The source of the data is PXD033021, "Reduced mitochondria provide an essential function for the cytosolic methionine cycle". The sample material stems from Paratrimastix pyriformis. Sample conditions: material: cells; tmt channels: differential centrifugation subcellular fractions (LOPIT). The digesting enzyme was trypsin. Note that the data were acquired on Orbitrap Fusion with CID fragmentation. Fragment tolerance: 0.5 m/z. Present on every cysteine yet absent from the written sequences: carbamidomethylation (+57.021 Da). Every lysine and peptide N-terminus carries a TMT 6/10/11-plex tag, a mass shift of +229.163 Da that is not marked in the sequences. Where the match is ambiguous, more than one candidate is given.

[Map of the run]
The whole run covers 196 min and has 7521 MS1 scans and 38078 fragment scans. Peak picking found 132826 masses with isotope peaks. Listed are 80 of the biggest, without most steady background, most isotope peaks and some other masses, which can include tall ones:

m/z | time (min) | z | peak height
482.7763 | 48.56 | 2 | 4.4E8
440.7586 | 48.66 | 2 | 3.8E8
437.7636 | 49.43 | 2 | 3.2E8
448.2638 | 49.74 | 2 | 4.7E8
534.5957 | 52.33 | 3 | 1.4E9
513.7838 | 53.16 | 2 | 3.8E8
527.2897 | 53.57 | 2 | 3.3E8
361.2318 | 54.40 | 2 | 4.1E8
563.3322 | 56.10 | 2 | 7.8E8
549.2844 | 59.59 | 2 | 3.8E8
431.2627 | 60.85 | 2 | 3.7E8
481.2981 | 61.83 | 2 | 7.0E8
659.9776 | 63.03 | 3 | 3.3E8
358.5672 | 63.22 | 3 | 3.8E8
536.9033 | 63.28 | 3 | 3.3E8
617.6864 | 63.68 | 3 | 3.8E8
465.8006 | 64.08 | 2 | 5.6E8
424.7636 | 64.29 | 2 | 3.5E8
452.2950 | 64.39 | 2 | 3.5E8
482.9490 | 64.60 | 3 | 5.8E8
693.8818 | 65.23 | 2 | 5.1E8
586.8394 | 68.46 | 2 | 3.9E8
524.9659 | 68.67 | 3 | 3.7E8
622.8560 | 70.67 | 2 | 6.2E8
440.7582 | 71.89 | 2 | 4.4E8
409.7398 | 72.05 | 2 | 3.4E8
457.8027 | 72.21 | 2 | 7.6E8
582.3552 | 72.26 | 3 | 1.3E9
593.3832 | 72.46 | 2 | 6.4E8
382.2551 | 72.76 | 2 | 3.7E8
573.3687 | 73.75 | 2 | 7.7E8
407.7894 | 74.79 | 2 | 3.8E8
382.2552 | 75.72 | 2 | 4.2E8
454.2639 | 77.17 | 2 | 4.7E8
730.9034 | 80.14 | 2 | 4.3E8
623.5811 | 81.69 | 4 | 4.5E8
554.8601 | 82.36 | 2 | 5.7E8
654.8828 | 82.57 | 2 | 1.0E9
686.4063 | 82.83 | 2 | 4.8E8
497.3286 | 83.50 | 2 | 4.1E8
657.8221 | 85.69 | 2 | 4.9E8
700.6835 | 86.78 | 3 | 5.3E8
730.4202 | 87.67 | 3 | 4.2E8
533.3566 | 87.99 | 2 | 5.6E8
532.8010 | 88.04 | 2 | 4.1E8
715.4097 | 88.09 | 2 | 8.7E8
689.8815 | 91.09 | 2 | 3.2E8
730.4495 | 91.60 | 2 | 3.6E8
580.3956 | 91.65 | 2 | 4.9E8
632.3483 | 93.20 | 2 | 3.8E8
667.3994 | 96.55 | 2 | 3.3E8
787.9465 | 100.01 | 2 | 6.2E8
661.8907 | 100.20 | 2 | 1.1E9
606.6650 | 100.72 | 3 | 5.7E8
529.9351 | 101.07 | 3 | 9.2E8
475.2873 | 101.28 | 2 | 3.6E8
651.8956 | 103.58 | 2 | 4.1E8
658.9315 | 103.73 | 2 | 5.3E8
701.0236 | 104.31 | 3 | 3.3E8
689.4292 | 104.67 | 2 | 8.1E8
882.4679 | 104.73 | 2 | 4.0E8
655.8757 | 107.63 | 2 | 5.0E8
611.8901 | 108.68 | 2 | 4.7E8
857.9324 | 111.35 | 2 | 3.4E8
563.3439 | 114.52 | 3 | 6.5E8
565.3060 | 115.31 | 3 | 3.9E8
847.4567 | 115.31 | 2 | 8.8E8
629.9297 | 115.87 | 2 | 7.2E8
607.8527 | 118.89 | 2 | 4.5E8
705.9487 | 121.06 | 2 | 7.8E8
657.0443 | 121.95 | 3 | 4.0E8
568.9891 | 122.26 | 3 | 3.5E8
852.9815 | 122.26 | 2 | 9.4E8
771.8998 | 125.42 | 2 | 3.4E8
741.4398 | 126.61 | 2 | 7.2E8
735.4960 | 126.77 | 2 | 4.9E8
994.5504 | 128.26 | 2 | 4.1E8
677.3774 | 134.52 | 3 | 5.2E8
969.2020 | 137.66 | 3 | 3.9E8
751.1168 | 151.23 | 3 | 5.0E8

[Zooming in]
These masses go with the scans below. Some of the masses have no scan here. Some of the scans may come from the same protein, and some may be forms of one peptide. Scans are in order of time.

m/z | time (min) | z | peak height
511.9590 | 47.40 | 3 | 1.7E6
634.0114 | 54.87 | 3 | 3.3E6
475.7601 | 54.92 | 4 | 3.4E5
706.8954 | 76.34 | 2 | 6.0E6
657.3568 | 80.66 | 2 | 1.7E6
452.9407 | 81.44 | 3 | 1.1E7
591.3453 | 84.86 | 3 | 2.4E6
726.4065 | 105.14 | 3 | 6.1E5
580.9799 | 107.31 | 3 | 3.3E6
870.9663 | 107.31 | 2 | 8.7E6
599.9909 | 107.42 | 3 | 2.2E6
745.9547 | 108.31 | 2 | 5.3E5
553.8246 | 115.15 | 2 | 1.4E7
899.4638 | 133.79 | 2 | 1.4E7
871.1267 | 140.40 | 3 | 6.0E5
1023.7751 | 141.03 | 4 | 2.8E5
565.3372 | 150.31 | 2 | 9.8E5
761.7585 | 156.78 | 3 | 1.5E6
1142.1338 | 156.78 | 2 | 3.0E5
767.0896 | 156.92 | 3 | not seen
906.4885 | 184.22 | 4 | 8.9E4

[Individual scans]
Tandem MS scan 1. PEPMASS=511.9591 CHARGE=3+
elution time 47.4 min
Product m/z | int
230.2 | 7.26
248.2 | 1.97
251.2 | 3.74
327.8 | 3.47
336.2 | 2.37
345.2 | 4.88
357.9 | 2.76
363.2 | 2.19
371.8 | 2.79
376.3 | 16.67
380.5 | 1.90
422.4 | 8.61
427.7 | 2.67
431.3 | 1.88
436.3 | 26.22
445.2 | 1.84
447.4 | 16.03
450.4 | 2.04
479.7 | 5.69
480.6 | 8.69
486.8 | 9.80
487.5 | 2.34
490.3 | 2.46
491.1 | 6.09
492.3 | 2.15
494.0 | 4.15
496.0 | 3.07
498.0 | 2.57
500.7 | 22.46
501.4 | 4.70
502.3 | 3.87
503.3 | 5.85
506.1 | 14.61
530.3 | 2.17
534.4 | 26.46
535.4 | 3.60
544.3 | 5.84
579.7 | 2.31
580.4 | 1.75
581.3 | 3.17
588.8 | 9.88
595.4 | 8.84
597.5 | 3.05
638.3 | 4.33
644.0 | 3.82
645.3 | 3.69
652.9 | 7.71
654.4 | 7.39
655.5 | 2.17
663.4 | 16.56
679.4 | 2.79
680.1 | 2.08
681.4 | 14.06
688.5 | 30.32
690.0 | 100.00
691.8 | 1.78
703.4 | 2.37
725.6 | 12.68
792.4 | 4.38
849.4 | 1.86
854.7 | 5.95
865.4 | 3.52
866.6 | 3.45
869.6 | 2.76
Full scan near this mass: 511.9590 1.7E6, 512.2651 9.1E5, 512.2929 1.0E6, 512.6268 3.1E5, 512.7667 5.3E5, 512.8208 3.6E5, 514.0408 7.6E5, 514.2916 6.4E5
Shortlist:
- DRLGAEESAK (firm, 99%)
Fragment matches:
mz,ion
376.3,y1
447.4,y2
534.4,y3
663.4,y4
792.4,y5
595.4,y9²⁺
345.2,b1
501.4,b2
371.8,b5²⁺
436.3,b6²⁺
500.7,b7²⁺
506.1,precursor-H2O³⁺
535.4,y3+i

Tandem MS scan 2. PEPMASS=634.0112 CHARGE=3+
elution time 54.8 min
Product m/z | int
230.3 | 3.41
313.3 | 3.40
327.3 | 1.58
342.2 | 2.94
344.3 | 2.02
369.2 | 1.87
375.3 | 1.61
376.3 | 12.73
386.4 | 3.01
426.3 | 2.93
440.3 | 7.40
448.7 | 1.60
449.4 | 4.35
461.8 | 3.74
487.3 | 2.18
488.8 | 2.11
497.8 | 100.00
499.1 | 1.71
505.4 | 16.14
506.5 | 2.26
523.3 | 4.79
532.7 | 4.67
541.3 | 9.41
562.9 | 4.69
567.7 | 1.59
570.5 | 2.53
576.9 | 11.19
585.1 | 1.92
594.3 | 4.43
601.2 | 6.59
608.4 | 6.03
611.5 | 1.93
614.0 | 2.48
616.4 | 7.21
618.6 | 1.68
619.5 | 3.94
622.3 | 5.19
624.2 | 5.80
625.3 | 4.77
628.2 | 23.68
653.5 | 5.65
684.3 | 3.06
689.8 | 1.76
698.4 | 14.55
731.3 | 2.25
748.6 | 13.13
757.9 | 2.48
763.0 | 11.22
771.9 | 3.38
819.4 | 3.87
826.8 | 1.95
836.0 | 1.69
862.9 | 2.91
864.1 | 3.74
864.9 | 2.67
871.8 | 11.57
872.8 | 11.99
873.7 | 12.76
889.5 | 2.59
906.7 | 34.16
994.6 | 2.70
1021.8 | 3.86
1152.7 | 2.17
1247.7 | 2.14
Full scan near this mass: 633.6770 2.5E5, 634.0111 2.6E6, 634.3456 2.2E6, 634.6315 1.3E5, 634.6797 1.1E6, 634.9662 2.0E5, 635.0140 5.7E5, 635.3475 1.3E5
Shortlist:
- RPGIPEDSANEEK (firm, 99%)
Fragment matches:
mz,ion
376.3,y1
505.4,y2
748.6,y4
819.4,y5
906.7,y6
1247.7,y9
757.9,y12²⁺
386.4,b1
653.5,b4
440.3,b6²⁺
994.6,b7
497.8,b7²⁺
541.3,b8²⁺
1152.7,b9
576.9,b9²⁺
698.4,b11²⁺
763.0,b12²⁺
487.3,y2-H2O
616.4,y3-H2O
889.5,y6-NH3
488.8,b7-H2O²⁺
628.2,precursor-H2O³⁺
506.5,y2+i

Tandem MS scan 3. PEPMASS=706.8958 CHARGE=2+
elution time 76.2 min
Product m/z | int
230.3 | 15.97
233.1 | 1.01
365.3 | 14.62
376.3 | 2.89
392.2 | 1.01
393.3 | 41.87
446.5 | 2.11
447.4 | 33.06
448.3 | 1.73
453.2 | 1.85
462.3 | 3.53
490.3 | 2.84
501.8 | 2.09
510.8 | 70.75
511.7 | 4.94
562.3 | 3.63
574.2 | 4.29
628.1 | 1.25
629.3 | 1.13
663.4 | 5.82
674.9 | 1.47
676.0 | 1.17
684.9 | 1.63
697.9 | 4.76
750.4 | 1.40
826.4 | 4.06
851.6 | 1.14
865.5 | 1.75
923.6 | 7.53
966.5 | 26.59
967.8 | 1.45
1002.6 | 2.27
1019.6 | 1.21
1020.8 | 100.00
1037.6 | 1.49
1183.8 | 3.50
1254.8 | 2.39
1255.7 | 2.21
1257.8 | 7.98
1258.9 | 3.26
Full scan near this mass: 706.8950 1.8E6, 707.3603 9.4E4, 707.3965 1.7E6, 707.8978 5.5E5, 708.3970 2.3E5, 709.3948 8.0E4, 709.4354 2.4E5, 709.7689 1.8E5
Shortlist:
- YPPYTDAK (firm, 99%)
Fragment matches:
mz,ion
376.3,y1
447.4,y2
562.3,y3
663.4,y4
826.4,y5
923.6,y6
1020.8,y7
510.8,y7²⁺
393.3,b1
490.3,b2
750.4,b4
966.5,b6
1037.6,b7
1002.6,y7-H2O
501.8,y7-H2O²⁺
365.3,a1
697.9,precursor-H2O²⁺
448.3,y2+i

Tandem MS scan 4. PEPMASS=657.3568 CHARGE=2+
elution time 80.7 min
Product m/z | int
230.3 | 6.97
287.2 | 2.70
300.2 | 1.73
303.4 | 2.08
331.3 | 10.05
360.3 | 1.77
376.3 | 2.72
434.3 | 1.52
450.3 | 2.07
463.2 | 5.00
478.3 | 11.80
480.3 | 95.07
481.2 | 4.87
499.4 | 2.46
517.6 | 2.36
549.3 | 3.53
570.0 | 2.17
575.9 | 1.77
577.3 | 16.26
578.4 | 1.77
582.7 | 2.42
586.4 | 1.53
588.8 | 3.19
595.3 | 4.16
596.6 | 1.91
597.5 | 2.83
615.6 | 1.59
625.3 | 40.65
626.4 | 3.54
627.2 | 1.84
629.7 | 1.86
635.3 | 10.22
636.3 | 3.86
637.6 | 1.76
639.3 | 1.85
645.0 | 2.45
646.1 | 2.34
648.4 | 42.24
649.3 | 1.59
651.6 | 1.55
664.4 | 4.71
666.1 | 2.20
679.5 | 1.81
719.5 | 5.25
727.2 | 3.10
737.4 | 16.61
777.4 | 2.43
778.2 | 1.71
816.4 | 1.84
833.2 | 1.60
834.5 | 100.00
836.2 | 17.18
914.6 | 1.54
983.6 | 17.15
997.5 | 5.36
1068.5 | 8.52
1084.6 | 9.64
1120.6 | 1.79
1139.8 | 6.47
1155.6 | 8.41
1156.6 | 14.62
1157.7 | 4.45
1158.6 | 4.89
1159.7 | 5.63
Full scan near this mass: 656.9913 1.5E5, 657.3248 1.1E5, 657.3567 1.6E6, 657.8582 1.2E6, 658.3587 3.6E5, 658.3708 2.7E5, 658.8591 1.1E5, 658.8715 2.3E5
Shortlist:
- TFVAADYAAR (firm, 99%)
Fragment matches:
mz,ion
480.3,y4
595.3,y5
737.4,y7
983.6,y9
331.3,b1
478.3,b2
577.3,b3
719.5,b5
834.5,b6
997.5,b7
1068.5,b8
463.2,y4-NH3
303.4,a1
450.3,a2
549.3,a3
481.2,y4+i
578.4,b3+i

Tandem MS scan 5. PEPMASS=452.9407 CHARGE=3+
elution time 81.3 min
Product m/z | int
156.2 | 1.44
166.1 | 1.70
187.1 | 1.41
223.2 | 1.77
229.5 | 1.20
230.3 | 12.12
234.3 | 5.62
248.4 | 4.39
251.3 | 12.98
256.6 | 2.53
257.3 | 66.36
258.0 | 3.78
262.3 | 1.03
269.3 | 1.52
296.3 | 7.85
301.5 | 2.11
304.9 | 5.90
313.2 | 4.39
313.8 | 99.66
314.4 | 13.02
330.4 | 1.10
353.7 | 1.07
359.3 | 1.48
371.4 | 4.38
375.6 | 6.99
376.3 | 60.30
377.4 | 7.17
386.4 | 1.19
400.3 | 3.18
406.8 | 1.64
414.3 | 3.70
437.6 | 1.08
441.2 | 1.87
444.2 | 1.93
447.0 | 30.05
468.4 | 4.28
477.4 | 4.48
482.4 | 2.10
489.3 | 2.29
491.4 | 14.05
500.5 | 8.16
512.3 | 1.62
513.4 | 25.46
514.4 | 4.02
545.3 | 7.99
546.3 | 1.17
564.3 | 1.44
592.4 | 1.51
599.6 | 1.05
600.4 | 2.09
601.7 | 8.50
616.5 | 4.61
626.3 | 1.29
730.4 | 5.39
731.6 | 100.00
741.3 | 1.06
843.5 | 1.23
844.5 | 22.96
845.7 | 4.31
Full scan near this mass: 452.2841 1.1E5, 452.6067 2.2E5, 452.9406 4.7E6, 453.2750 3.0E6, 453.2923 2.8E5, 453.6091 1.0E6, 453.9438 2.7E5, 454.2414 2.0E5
Shortlist:
- ALMADLHK (firm, 99%)
Fragment matches:
mz,ion
376.3,y1
513.4,y2
257.3,y2²⁺
313.8,y3²⁺
371.4,y4²⁺
414.3,b2
545.3,b3
616.5,b4
731.6,b5
844.5,b6
491.4,b7²⁺
482.4,b7-H2O²⁺
447.0,precursor-H2O³⁺
377.4,y1+i
514.4,y2+i
546.3,b3+i
845.7,b6+i

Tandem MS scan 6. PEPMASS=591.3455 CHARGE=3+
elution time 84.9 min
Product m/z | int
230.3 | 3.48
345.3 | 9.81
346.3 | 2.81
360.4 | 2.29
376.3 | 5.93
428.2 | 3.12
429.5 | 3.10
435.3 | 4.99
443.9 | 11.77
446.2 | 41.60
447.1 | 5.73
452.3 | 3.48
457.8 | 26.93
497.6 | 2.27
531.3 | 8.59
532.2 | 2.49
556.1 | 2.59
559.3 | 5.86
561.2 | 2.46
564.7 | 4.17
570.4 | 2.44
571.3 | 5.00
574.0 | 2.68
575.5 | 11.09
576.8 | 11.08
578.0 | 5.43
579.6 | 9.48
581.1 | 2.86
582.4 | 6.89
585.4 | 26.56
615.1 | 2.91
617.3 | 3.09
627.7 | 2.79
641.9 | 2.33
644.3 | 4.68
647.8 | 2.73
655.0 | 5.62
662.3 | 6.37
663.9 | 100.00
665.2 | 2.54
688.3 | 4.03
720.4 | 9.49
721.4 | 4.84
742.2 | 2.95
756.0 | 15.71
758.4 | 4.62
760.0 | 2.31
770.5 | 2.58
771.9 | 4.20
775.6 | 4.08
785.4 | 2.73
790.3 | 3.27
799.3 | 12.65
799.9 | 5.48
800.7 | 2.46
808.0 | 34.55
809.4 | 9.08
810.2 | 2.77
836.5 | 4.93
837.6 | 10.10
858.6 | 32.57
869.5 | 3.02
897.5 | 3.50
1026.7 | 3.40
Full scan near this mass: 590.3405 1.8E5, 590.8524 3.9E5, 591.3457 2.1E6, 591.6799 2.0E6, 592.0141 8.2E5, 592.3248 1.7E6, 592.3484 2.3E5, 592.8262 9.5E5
Shortlist:
- TLSLNRPVTDLASR (firm, 99%)
Fragment matches:
mz,ion
446.2,y4
561.2,y5
662.3,y6
858.6,y8
443.9,y12³⁺
531.3,b3
758.4,b5
457.8,b6²⁺
663.9,b10²⁺
720.4,b11²⁺
756.0,b12²⁺
799.3,b13²⁺
428.2,y4-H2O
897.5,b6-NH3
585.4,precursor-H2O³⁺
447.1,y4+i
532.2,b3+i

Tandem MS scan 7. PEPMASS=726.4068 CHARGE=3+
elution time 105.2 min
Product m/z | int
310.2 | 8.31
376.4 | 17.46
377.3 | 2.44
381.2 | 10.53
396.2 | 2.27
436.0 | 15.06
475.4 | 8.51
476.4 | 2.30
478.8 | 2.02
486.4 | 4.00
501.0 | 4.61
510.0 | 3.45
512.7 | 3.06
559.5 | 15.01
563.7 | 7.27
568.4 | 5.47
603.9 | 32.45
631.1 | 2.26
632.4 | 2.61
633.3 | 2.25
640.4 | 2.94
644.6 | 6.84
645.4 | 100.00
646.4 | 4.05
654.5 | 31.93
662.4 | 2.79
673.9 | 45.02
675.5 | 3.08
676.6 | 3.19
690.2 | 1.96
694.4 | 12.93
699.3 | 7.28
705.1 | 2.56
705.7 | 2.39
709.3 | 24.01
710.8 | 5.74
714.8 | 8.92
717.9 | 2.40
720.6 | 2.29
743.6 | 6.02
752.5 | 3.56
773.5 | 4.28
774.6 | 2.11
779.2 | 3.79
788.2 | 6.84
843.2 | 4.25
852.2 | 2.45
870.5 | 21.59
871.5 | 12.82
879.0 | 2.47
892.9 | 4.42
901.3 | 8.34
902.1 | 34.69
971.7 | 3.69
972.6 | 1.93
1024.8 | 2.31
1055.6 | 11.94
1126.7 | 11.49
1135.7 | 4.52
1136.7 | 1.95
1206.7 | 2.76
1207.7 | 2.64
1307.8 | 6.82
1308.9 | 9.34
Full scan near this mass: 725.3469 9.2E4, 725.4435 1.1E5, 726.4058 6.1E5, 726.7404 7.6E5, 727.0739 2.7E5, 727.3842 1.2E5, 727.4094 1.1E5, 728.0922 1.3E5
Shortlist:
- SWM[Oxidation]SPTTVATPVAQVK (firm, 99%)
Fragment matches:
mz,ion
376.4,y1
475.4,y2
773.5,y5
870.5,y6
436.0,y6²⁺
971.7,y7
1135.7,b8
568.4,b8²⁺
1206.7,b9
603.9,b9²⁺
1307.8,b10
654.5,b10²⁺
752.5,b12²⁺
788.2,b13²⁺
852.2,b14²⁺
901.3,b15²⁺
632.4,b3-H2O
559.5,b8-H2O²⁺
645.4,b10-H2O²⁺
709.3,a4
377.3,y1+i
476.4,y2+i
774.6,y5+i
871.5,y6+i
972.6,y7+i
1136.7,b8+i
1207.7,b9+i

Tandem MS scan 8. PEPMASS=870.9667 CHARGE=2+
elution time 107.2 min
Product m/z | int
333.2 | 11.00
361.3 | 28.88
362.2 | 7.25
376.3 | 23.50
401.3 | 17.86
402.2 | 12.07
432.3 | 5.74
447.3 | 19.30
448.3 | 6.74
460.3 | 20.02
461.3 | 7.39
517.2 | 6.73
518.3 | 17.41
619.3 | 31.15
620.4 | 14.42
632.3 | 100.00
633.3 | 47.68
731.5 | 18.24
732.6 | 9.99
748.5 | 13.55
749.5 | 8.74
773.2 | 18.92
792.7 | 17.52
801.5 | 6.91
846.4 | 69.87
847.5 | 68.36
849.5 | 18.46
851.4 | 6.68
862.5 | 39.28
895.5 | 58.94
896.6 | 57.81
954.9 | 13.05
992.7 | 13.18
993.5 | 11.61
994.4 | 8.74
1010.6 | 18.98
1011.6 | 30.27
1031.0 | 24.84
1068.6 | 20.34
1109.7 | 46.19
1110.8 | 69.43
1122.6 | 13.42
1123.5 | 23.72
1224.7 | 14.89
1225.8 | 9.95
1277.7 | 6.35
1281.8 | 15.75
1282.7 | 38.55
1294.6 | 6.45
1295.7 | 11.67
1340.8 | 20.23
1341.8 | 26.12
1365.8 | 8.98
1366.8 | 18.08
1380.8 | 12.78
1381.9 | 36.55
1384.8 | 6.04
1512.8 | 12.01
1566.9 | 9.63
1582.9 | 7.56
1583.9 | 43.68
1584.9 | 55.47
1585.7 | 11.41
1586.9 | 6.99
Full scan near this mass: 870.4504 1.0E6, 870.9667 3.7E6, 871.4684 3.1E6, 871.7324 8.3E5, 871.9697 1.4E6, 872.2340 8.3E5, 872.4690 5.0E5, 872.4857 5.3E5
Shortlist:
- MVGDVDFETAAK (firm, 99%)
Fragment matches:
mz,ion
376.3,y1
447.3,y2
518.3,y3
619.3,y4
748.5,y5
895.5,y6
1010.6,y7
1109.7,y8
1224.7,y9
1281.8,y10
1380.8,y11
361.3,b1
460.3,b2
517.2,b3
632.3,b4
731.5,b5
846.4,b6
1122.6,b8
1294.6,b10
1365.8,b11
1277.7,b10-NH3
333.2,a1
432.3,a2
362.2,b1+i
461.3,b2+i
620.4,y4+i
633.3,b4+i
732.6,b5+i
1225.8,y9+i

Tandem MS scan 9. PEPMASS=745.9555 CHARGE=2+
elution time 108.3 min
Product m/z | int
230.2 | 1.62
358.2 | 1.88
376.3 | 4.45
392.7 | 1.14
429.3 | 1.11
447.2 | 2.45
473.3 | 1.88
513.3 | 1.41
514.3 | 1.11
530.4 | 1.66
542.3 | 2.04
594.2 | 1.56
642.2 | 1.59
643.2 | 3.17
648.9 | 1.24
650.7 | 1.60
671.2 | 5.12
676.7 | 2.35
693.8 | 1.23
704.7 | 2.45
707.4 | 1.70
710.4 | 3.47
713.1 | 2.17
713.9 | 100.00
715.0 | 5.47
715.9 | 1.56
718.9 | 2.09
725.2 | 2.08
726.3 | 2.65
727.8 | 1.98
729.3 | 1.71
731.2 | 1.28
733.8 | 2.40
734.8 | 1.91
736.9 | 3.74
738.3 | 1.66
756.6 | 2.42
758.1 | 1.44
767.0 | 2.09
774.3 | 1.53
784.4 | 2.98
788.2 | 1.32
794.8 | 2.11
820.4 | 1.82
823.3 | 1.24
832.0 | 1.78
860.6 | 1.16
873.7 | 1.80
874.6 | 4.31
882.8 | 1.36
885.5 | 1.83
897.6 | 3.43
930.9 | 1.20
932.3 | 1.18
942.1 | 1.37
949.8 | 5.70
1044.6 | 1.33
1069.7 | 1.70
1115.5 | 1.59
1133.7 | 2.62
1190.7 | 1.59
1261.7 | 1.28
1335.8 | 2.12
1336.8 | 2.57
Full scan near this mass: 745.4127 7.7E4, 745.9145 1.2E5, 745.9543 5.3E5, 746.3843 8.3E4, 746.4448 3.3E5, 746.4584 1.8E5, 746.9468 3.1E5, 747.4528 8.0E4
Shortlist:
- QALEILM[Oxidation]AK (firm, 99%)
Fragment matches:
mz,ion
376.3,y1
447.2,y2
1133.7,y8
542.3,b3
671.2,b4
784.4,b5
897.6,b6
736.9,precursor-H2O²⁺

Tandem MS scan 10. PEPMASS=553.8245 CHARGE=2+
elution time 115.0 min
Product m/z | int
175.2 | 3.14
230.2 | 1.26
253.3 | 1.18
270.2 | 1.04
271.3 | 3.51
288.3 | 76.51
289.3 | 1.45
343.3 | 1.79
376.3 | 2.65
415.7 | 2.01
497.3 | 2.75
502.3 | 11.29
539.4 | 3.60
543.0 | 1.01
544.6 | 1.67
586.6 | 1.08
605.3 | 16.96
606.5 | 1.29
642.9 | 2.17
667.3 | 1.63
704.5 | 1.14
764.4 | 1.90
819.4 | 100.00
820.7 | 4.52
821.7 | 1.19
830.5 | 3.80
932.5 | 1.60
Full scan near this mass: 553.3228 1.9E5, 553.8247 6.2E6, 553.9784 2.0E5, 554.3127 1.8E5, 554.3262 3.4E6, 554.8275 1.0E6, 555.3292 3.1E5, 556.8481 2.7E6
Shortlist:
- IFDVDLR (firm, 99%)
Fragment matches:
mz,ion
175.2,y1
288.3,y2
502.3,y4
605.3,b3
704.5,b4
819.4,b5
932.5,b6
270.2,y2-H2O
271.3,y2-NH3
606.5,b3+i

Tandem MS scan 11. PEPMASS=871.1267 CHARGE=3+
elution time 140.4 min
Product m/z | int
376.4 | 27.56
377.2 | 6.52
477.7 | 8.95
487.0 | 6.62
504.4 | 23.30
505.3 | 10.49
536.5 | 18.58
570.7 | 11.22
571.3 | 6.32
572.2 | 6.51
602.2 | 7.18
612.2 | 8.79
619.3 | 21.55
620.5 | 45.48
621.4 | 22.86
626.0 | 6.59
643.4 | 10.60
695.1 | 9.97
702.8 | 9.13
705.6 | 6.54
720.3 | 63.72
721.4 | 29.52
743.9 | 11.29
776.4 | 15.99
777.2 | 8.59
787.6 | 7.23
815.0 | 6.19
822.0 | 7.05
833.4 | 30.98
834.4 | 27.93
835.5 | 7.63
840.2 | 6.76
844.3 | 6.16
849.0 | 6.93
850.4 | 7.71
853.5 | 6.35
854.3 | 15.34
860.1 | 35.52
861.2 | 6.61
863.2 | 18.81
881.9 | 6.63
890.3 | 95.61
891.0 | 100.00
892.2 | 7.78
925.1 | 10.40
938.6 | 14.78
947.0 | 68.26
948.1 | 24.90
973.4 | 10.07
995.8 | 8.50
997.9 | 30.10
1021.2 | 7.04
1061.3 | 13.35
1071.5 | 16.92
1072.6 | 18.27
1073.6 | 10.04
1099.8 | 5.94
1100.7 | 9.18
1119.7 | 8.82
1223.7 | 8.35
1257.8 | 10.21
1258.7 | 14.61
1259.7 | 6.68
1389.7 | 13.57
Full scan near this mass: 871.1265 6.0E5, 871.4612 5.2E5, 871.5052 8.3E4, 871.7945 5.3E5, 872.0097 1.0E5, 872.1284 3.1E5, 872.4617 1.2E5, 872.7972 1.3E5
Shortlist:
- GPNNMTQVSVMYNLITDQK (firm, 99%)
Fragment matches:
mz,ion
376.4,y1
504.4,y2
619.3,y3
720.3,y4
833.4,y5
1223.7,y8
612.2,b4
844.3,b6
1071.5,b8
1257.8,b10
695.1,b11²⁺
776.4,b12²⁺
890.3,b14²⁺
620.5,b10-H2O²⁺
377.2,y1+i
505.3,y2+i
721.4,y4+i

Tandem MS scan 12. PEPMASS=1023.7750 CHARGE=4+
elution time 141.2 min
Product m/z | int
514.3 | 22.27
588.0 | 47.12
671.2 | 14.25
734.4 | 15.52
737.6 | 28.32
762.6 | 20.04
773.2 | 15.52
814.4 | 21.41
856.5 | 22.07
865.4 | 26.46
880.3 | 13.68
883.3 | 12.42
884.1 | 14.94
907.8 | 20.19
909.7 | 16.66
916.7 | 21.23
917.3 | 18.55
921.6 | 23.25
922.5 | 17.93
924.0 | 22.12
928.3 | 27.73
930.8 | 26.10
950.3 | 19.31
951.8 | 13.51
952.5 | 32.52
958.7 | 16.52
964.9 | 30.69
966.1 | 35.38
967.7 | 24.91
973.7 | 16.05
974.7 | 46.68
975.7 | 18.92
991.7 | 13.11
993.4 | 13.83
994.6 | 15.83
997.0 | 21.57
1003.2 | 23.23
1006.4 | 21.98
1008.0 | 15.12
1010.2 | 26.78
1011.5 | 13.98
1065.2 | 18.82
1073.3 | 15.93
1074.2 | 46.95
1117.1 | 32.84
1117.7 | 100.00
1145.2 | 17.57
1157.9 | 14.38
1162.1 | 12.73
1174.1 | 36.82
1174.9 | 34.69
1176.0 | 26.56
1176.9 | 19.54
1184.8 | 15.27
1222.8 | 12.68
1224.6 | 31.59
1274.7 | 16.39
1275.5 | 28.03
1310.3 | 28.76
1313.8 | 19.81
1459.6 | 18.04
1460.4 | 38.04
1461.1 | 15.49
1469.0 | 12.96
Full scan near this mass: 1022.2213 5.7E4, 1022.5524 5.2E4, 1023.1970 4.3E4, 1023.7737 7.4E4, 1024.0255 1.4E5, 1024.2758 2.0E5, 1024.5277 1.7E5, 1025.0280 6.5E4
Shortlist:
- FVHVGEEFPSDATTLSGADTFQTLGVTQHWDLK (good, 90%)
Fragment matches:
mz,ion
952.5,y14²⁺
1117.1,y18²⁺
1174.1,y19²⁺
1224.6,y20²⁺
1310.3,y22²⁺
514.3,b7²⁺
588.0,b8²⁺
737.6,b11²⁺
930.8,b15²⁺
1469.0,b26²⁺
1274.7,y21²⁺ or b22-H2O²⁺

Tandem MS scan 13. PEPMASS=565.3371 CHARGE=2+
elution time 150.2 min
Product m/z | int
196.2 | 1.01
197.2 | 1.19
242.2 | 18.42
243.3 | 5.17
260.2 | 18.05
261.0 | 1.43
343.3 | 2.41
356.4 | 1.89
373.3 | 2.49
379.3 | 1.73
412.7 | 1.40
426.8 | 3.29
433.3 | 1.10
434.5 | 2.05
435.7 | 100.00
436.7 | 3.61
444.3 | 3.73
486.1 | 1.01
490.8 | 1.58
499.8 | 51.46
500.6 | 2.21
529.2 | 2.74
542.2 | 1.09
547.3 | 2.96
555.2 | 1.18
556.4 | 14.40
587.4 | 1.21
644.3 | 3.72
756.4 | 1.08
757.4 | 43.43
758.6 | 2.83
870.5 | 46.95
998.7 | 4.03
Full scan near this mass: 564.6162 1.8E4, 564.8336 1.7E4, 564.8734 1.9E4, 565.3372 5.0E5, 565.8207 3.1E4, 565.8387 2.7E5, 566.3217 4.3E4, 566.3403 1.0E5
Shortlist:
- IEGDLLQL (firm, 99%)
Fragment matches:
mz,ion
260.2,y2
373.3,y3
343.3,b1
529.2,b3
644.3,b4
757.4,b5
870.5,b6
998.7,b7
242.2,y2-H2O
444.3,a2
556.4,precursor-H2O²⁺

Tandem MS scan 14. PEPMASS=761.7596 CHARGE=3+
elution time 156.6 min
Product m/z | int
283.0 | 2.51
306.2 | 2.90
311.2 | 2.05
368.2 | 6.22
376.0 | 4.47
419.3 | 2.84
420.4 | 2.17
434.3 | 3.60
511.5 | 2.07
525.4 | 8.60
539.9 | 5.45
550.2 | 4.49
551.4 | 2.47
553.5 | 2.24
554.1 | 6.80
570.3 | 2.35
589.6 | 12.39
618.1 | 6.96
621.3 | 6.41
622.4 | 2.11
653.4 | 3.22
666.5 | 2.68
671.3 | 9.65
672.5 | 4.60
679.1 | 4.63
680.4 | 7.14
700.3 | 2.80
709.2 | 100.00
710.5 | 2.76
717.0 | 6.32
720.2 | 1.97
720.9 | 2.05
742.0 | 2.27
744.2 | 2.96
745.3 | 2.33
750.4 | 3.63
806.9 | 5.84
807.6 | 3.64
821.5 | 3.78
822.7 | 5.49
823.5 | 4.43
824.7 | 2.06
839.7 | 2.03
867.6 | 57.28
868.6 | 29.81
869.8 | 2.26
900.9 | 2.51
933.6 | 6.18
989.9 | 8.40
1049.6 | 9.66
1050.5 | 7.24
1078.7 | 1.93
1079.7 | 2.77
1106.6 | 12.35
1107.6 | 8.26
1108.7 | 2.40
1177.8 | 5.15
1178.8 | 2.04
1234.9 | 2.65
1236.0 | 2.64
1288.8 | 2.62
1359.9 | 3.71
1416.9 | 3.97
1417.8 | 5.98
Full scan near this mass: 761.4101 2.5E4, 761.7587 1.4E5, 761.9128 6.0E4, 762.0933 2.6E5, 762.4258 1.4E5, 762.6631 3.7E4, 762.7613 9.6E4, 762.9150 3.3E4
Shortlist:
- AGVITPVPGGVGPMTVAMLMR (firm, 99%)
Fragment matches:
mz,ion
306.2,y2
419.3,y3
550.2,y4
621.3,y5
311.2,y5²⁺
821.5,y7
1049.6,y9
525.4,y9²⁺
1106.6,y10
1416.9,y14
709.2,y14²⁺
806.9,y16²⁺
570.3,b4
671.3,b5
1078.7,b10
539.9,b10²⁺
1177.8,b11
589.6,b11²⁺
1234.9,b12
618.1,b12²⁺
666.5,b13²⁺
989.9,b19²⁺
653.4,b5-H2O
867.6,b7 or b17²⁺
622.4,y5+i
672.5,b5+i
1050.5,y9+i
1107.6,y10+i
1178.8,b11+i

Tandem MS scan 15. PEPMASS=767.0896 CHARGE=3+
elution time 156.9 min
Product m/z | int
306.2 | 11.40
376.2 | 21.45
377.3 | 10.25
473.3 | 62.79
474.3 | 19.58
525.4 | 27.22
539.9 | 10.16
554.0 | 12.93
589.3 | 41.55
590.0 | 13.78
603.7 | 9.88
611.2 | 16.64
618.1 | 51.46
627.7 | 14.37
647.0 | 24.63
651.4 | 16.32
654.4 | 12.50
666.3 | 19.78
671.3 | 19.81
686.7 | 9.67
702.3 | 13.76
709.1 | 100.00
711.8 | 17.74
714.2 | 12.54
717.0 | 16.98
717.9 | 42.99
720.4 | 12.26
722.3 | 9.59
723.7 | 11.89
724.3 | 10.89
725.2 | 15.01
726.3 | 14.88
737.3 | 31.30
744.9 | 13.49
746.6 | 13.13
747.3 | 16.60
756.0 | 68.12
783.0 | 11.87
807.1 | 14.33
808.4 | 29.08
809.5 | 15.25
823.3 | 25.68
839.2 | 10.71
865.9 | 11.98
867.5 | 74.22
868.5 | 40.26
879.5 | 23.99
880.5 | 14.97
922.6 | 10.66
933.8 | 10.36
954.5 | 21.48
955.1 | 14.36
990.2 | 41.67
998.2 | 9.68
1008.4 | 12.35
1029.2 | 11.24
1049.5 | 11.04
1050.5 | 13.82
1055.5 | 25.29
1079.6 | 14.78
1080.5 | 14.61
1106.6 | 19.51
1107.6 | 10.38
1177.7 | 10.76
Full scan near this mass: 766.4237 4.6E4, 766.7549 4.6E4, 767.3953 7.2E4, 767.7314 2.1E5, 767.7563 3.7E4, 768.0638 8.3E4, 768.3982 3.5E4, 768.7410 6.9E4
Against scan 14, the neutral mass is about 15.99 Da heavier. The peaks in common include scan 14's b5, b10²⁺, b11, b11²⁺, b12²⁺, b13²⁺ and y2. Shifted by that mass, divided by the ion's charge: scan 14's y14²⁺ to 717.0.
Shortlist:
- AGVITPVPGGVGPM[Oxidation]TVAMLMR (fair, 80%)
- AGVITPVPGGVGPMTVAM[Oxidation]LMR (speculative, 5%)
- something unlisted (speculative, 15%)
Fragment matches for the leading candidate:
mz,ion
306.2,y2
720.4,y6
611.2,y11²⁺
717.0,y14²⁺
671.3,b5
867.5,b7
539.9,b10²⁺
1177.7,b11
589.3,b11²⁺
618.1,b12²⁺
666.3,b13²⁺
868.5,b7+i

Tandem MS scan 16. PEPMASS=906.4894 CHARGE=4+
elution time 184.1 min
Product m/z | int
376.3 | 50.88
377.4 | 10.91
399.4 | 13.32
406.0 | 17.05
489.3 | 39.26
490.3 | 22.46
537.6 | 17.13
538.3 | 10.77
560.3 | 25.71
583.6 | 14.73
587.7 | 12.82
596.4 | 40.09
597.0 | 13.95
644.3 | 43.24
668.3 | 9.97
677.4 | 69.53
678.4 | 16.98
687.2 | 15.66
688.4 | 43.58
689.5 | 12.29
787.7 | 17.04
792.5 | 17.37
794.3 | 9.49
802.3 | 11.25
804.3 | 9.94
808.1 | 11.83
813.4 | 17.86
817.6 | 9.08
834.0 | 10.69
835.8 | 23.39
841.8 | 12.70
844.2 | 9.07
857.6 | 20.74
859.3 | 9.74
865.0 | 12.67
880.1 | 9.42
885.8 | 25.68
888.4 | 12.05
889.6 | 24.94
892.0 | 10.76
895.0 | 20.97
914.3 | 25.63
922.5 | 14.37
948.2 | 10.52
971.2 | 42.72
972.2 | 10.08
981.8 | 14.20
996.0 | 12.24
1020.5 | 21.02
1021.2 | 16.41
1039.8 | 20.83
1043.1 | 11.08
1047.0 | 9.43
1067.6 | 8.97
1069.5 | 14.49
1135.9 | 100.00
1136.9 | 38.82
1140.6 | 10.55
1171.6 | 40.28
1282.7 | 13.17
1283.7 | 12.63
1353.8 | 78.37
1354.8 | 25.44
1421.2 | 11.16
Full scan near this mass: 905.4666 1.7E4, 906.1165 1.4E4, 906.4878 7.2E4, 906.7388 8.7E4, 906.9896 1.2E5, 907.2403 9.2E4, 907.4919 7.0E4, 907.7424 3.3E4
Shortlist:
- FM[Oxidation]NVGQTCVAPDYVLVDPSIEAALVQALK (firm, 99%)
Fragment matches:
mz,ion
376.3,y1
489.3,y2
560.3,y3
688.4,y4
1171.6,y9
792.5,y13²⁺
841.8,y14²⁺
948.2,y16²⁺
1135.9,y19²⁺
794.3,b5
922.5,b6
677.4,b10²⁺
914.3,b14²⁺
971.2,b15²⁺
1020.5,b16²⁺ or y17-H2O²⁺
377.4,y1+i
689.5,y4+i

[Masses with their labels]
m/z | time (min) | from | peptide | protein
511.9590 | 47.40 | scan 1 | DRLGAEESAK | DNA-directed RNA polymerases I and III subunit RPAC1 (A0ABQ8UMP2)
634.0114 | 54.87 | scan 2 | RPGIPEDSANEEK | DNA-directed RNA polymerases I and III subunit RPAC1 (A0ABQ8UMP2)
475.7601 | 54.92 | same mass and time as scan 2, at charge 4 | RPGIPEDSANEEK | DNA-directed RNA polymerases I and III subunit RPAC1 (A0ABQ8UMP2)
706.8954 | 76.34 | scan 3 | YPPYTDAK | Aldehyde dehydrogenase (A0ABQ8UEA7)
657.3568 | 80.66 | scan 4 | TFVAADYAAR | Lysosomal alpha-mannosidase (A0ABQ8UYI2)
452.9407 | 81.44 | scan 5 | ALMADLHK | Aldehyde dehydrogenase (A0ABQ8UEA7)
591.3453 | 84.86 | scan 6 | TLSLNRPVTDLASR | Lysosomal alpha-mannosidase (A0ABQ8UYI2)
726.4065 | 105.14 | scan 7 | SWM[Oxidation]SPTTVATPVAQVK | Aldehyde dehydrogenase (A0ABQ8UEA7)
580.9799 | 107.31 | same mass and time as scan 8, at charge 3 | MVGDVDFETAAK | Bifunctional protein FolD 2 (A0ABQ8USU7)
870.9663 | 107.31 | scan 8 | MVGDVDFETAAK | Bifunctional protein FolD 2 (A0ABQ8USU7)
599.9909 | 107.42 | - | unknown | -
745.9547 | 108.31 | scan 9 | QALEILM[Oxidation]AK | DNA-directed RNA polymerases I and III subunit RPAC1 (A0ABQ8UMP2)
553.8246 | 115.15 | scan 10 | IFDVDLR | Aldehyde dehydrogenase (A0ABQ8UEA7)
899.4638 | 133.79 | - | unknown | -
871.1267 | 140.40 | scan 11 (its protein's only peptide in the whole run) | GPNNMTQVSVMYNLITDQK | non-specific serine/threonine protein kinase (A0ABQ8UE45) (rests on one peptide)
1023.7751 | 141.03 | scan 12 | FVHVGEEFPSDATTLSGADTFQTLGVTQHWDLK | DNA-directed RNA polymerases I and III subunit RPAC1 (A0ABQ8UMP2)
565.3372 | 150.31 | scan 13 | IEGDLLQL | DNA-directed RNA polymerases I and III subunit RPAC1 (A0ABQ8UMP2)
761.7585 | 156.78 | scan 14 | AGVITPVPGGVGPMTVAMLMR | Bifunctional protein FolD 2 (A0ABQ8USU7)
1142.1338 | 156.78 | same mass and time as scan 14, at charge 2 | AGVITPVPGGVGPMTVAMLMR | Bifunctional protein FolD 2 (A0ABQ8USU7)
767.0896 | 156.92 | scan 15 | AGVITPVPGGVGPM[Oxidation]TVAMLMR (site uncertain) | Bifunctional protein FolD 2 (A0ABQ8USU7)
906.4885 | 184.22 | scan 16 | FM[Oxidation]NVGQTCVAPDYVLVDPSIEAALVQALK | Aldehyde dehydrogenase (A0ABQ8UEA7)

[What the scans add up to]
- Scans 1, 2, 9, 12 and 13: 5 peptides of DNA-directed RNA polymerases I and III subunit RPAC1 (PAPYR_4274, A0ABQ8UMP2). These scans cover residues 15-47, 152-164, 292-301, 333-341 and 345-352 of its 352 residues.
- Scans 3, 5, 7, 10 and 16: 5 peptides of Aldehyde dehydrogenase (PAPYR_6856, A0ABQ8UEA7). These scans cover residues 166-173, 199-214, 358-386 and 562-576 of its 584 residues.
- Scans 4 and 6: 2 peptides of Lysosomal alpha-mannosidase (PAPYR_630, A0ABQ8UYI2). These scans cover residues 429-438 and 947-960 of its 1001 residues.
- Scans 8, 14 and 15: 2 peptides of Bifunctional protein FolD 2 (PAPYR_3253, A0ABQ8USU7). These scans cover residues 258-269 and 271-291 of its 336 residues.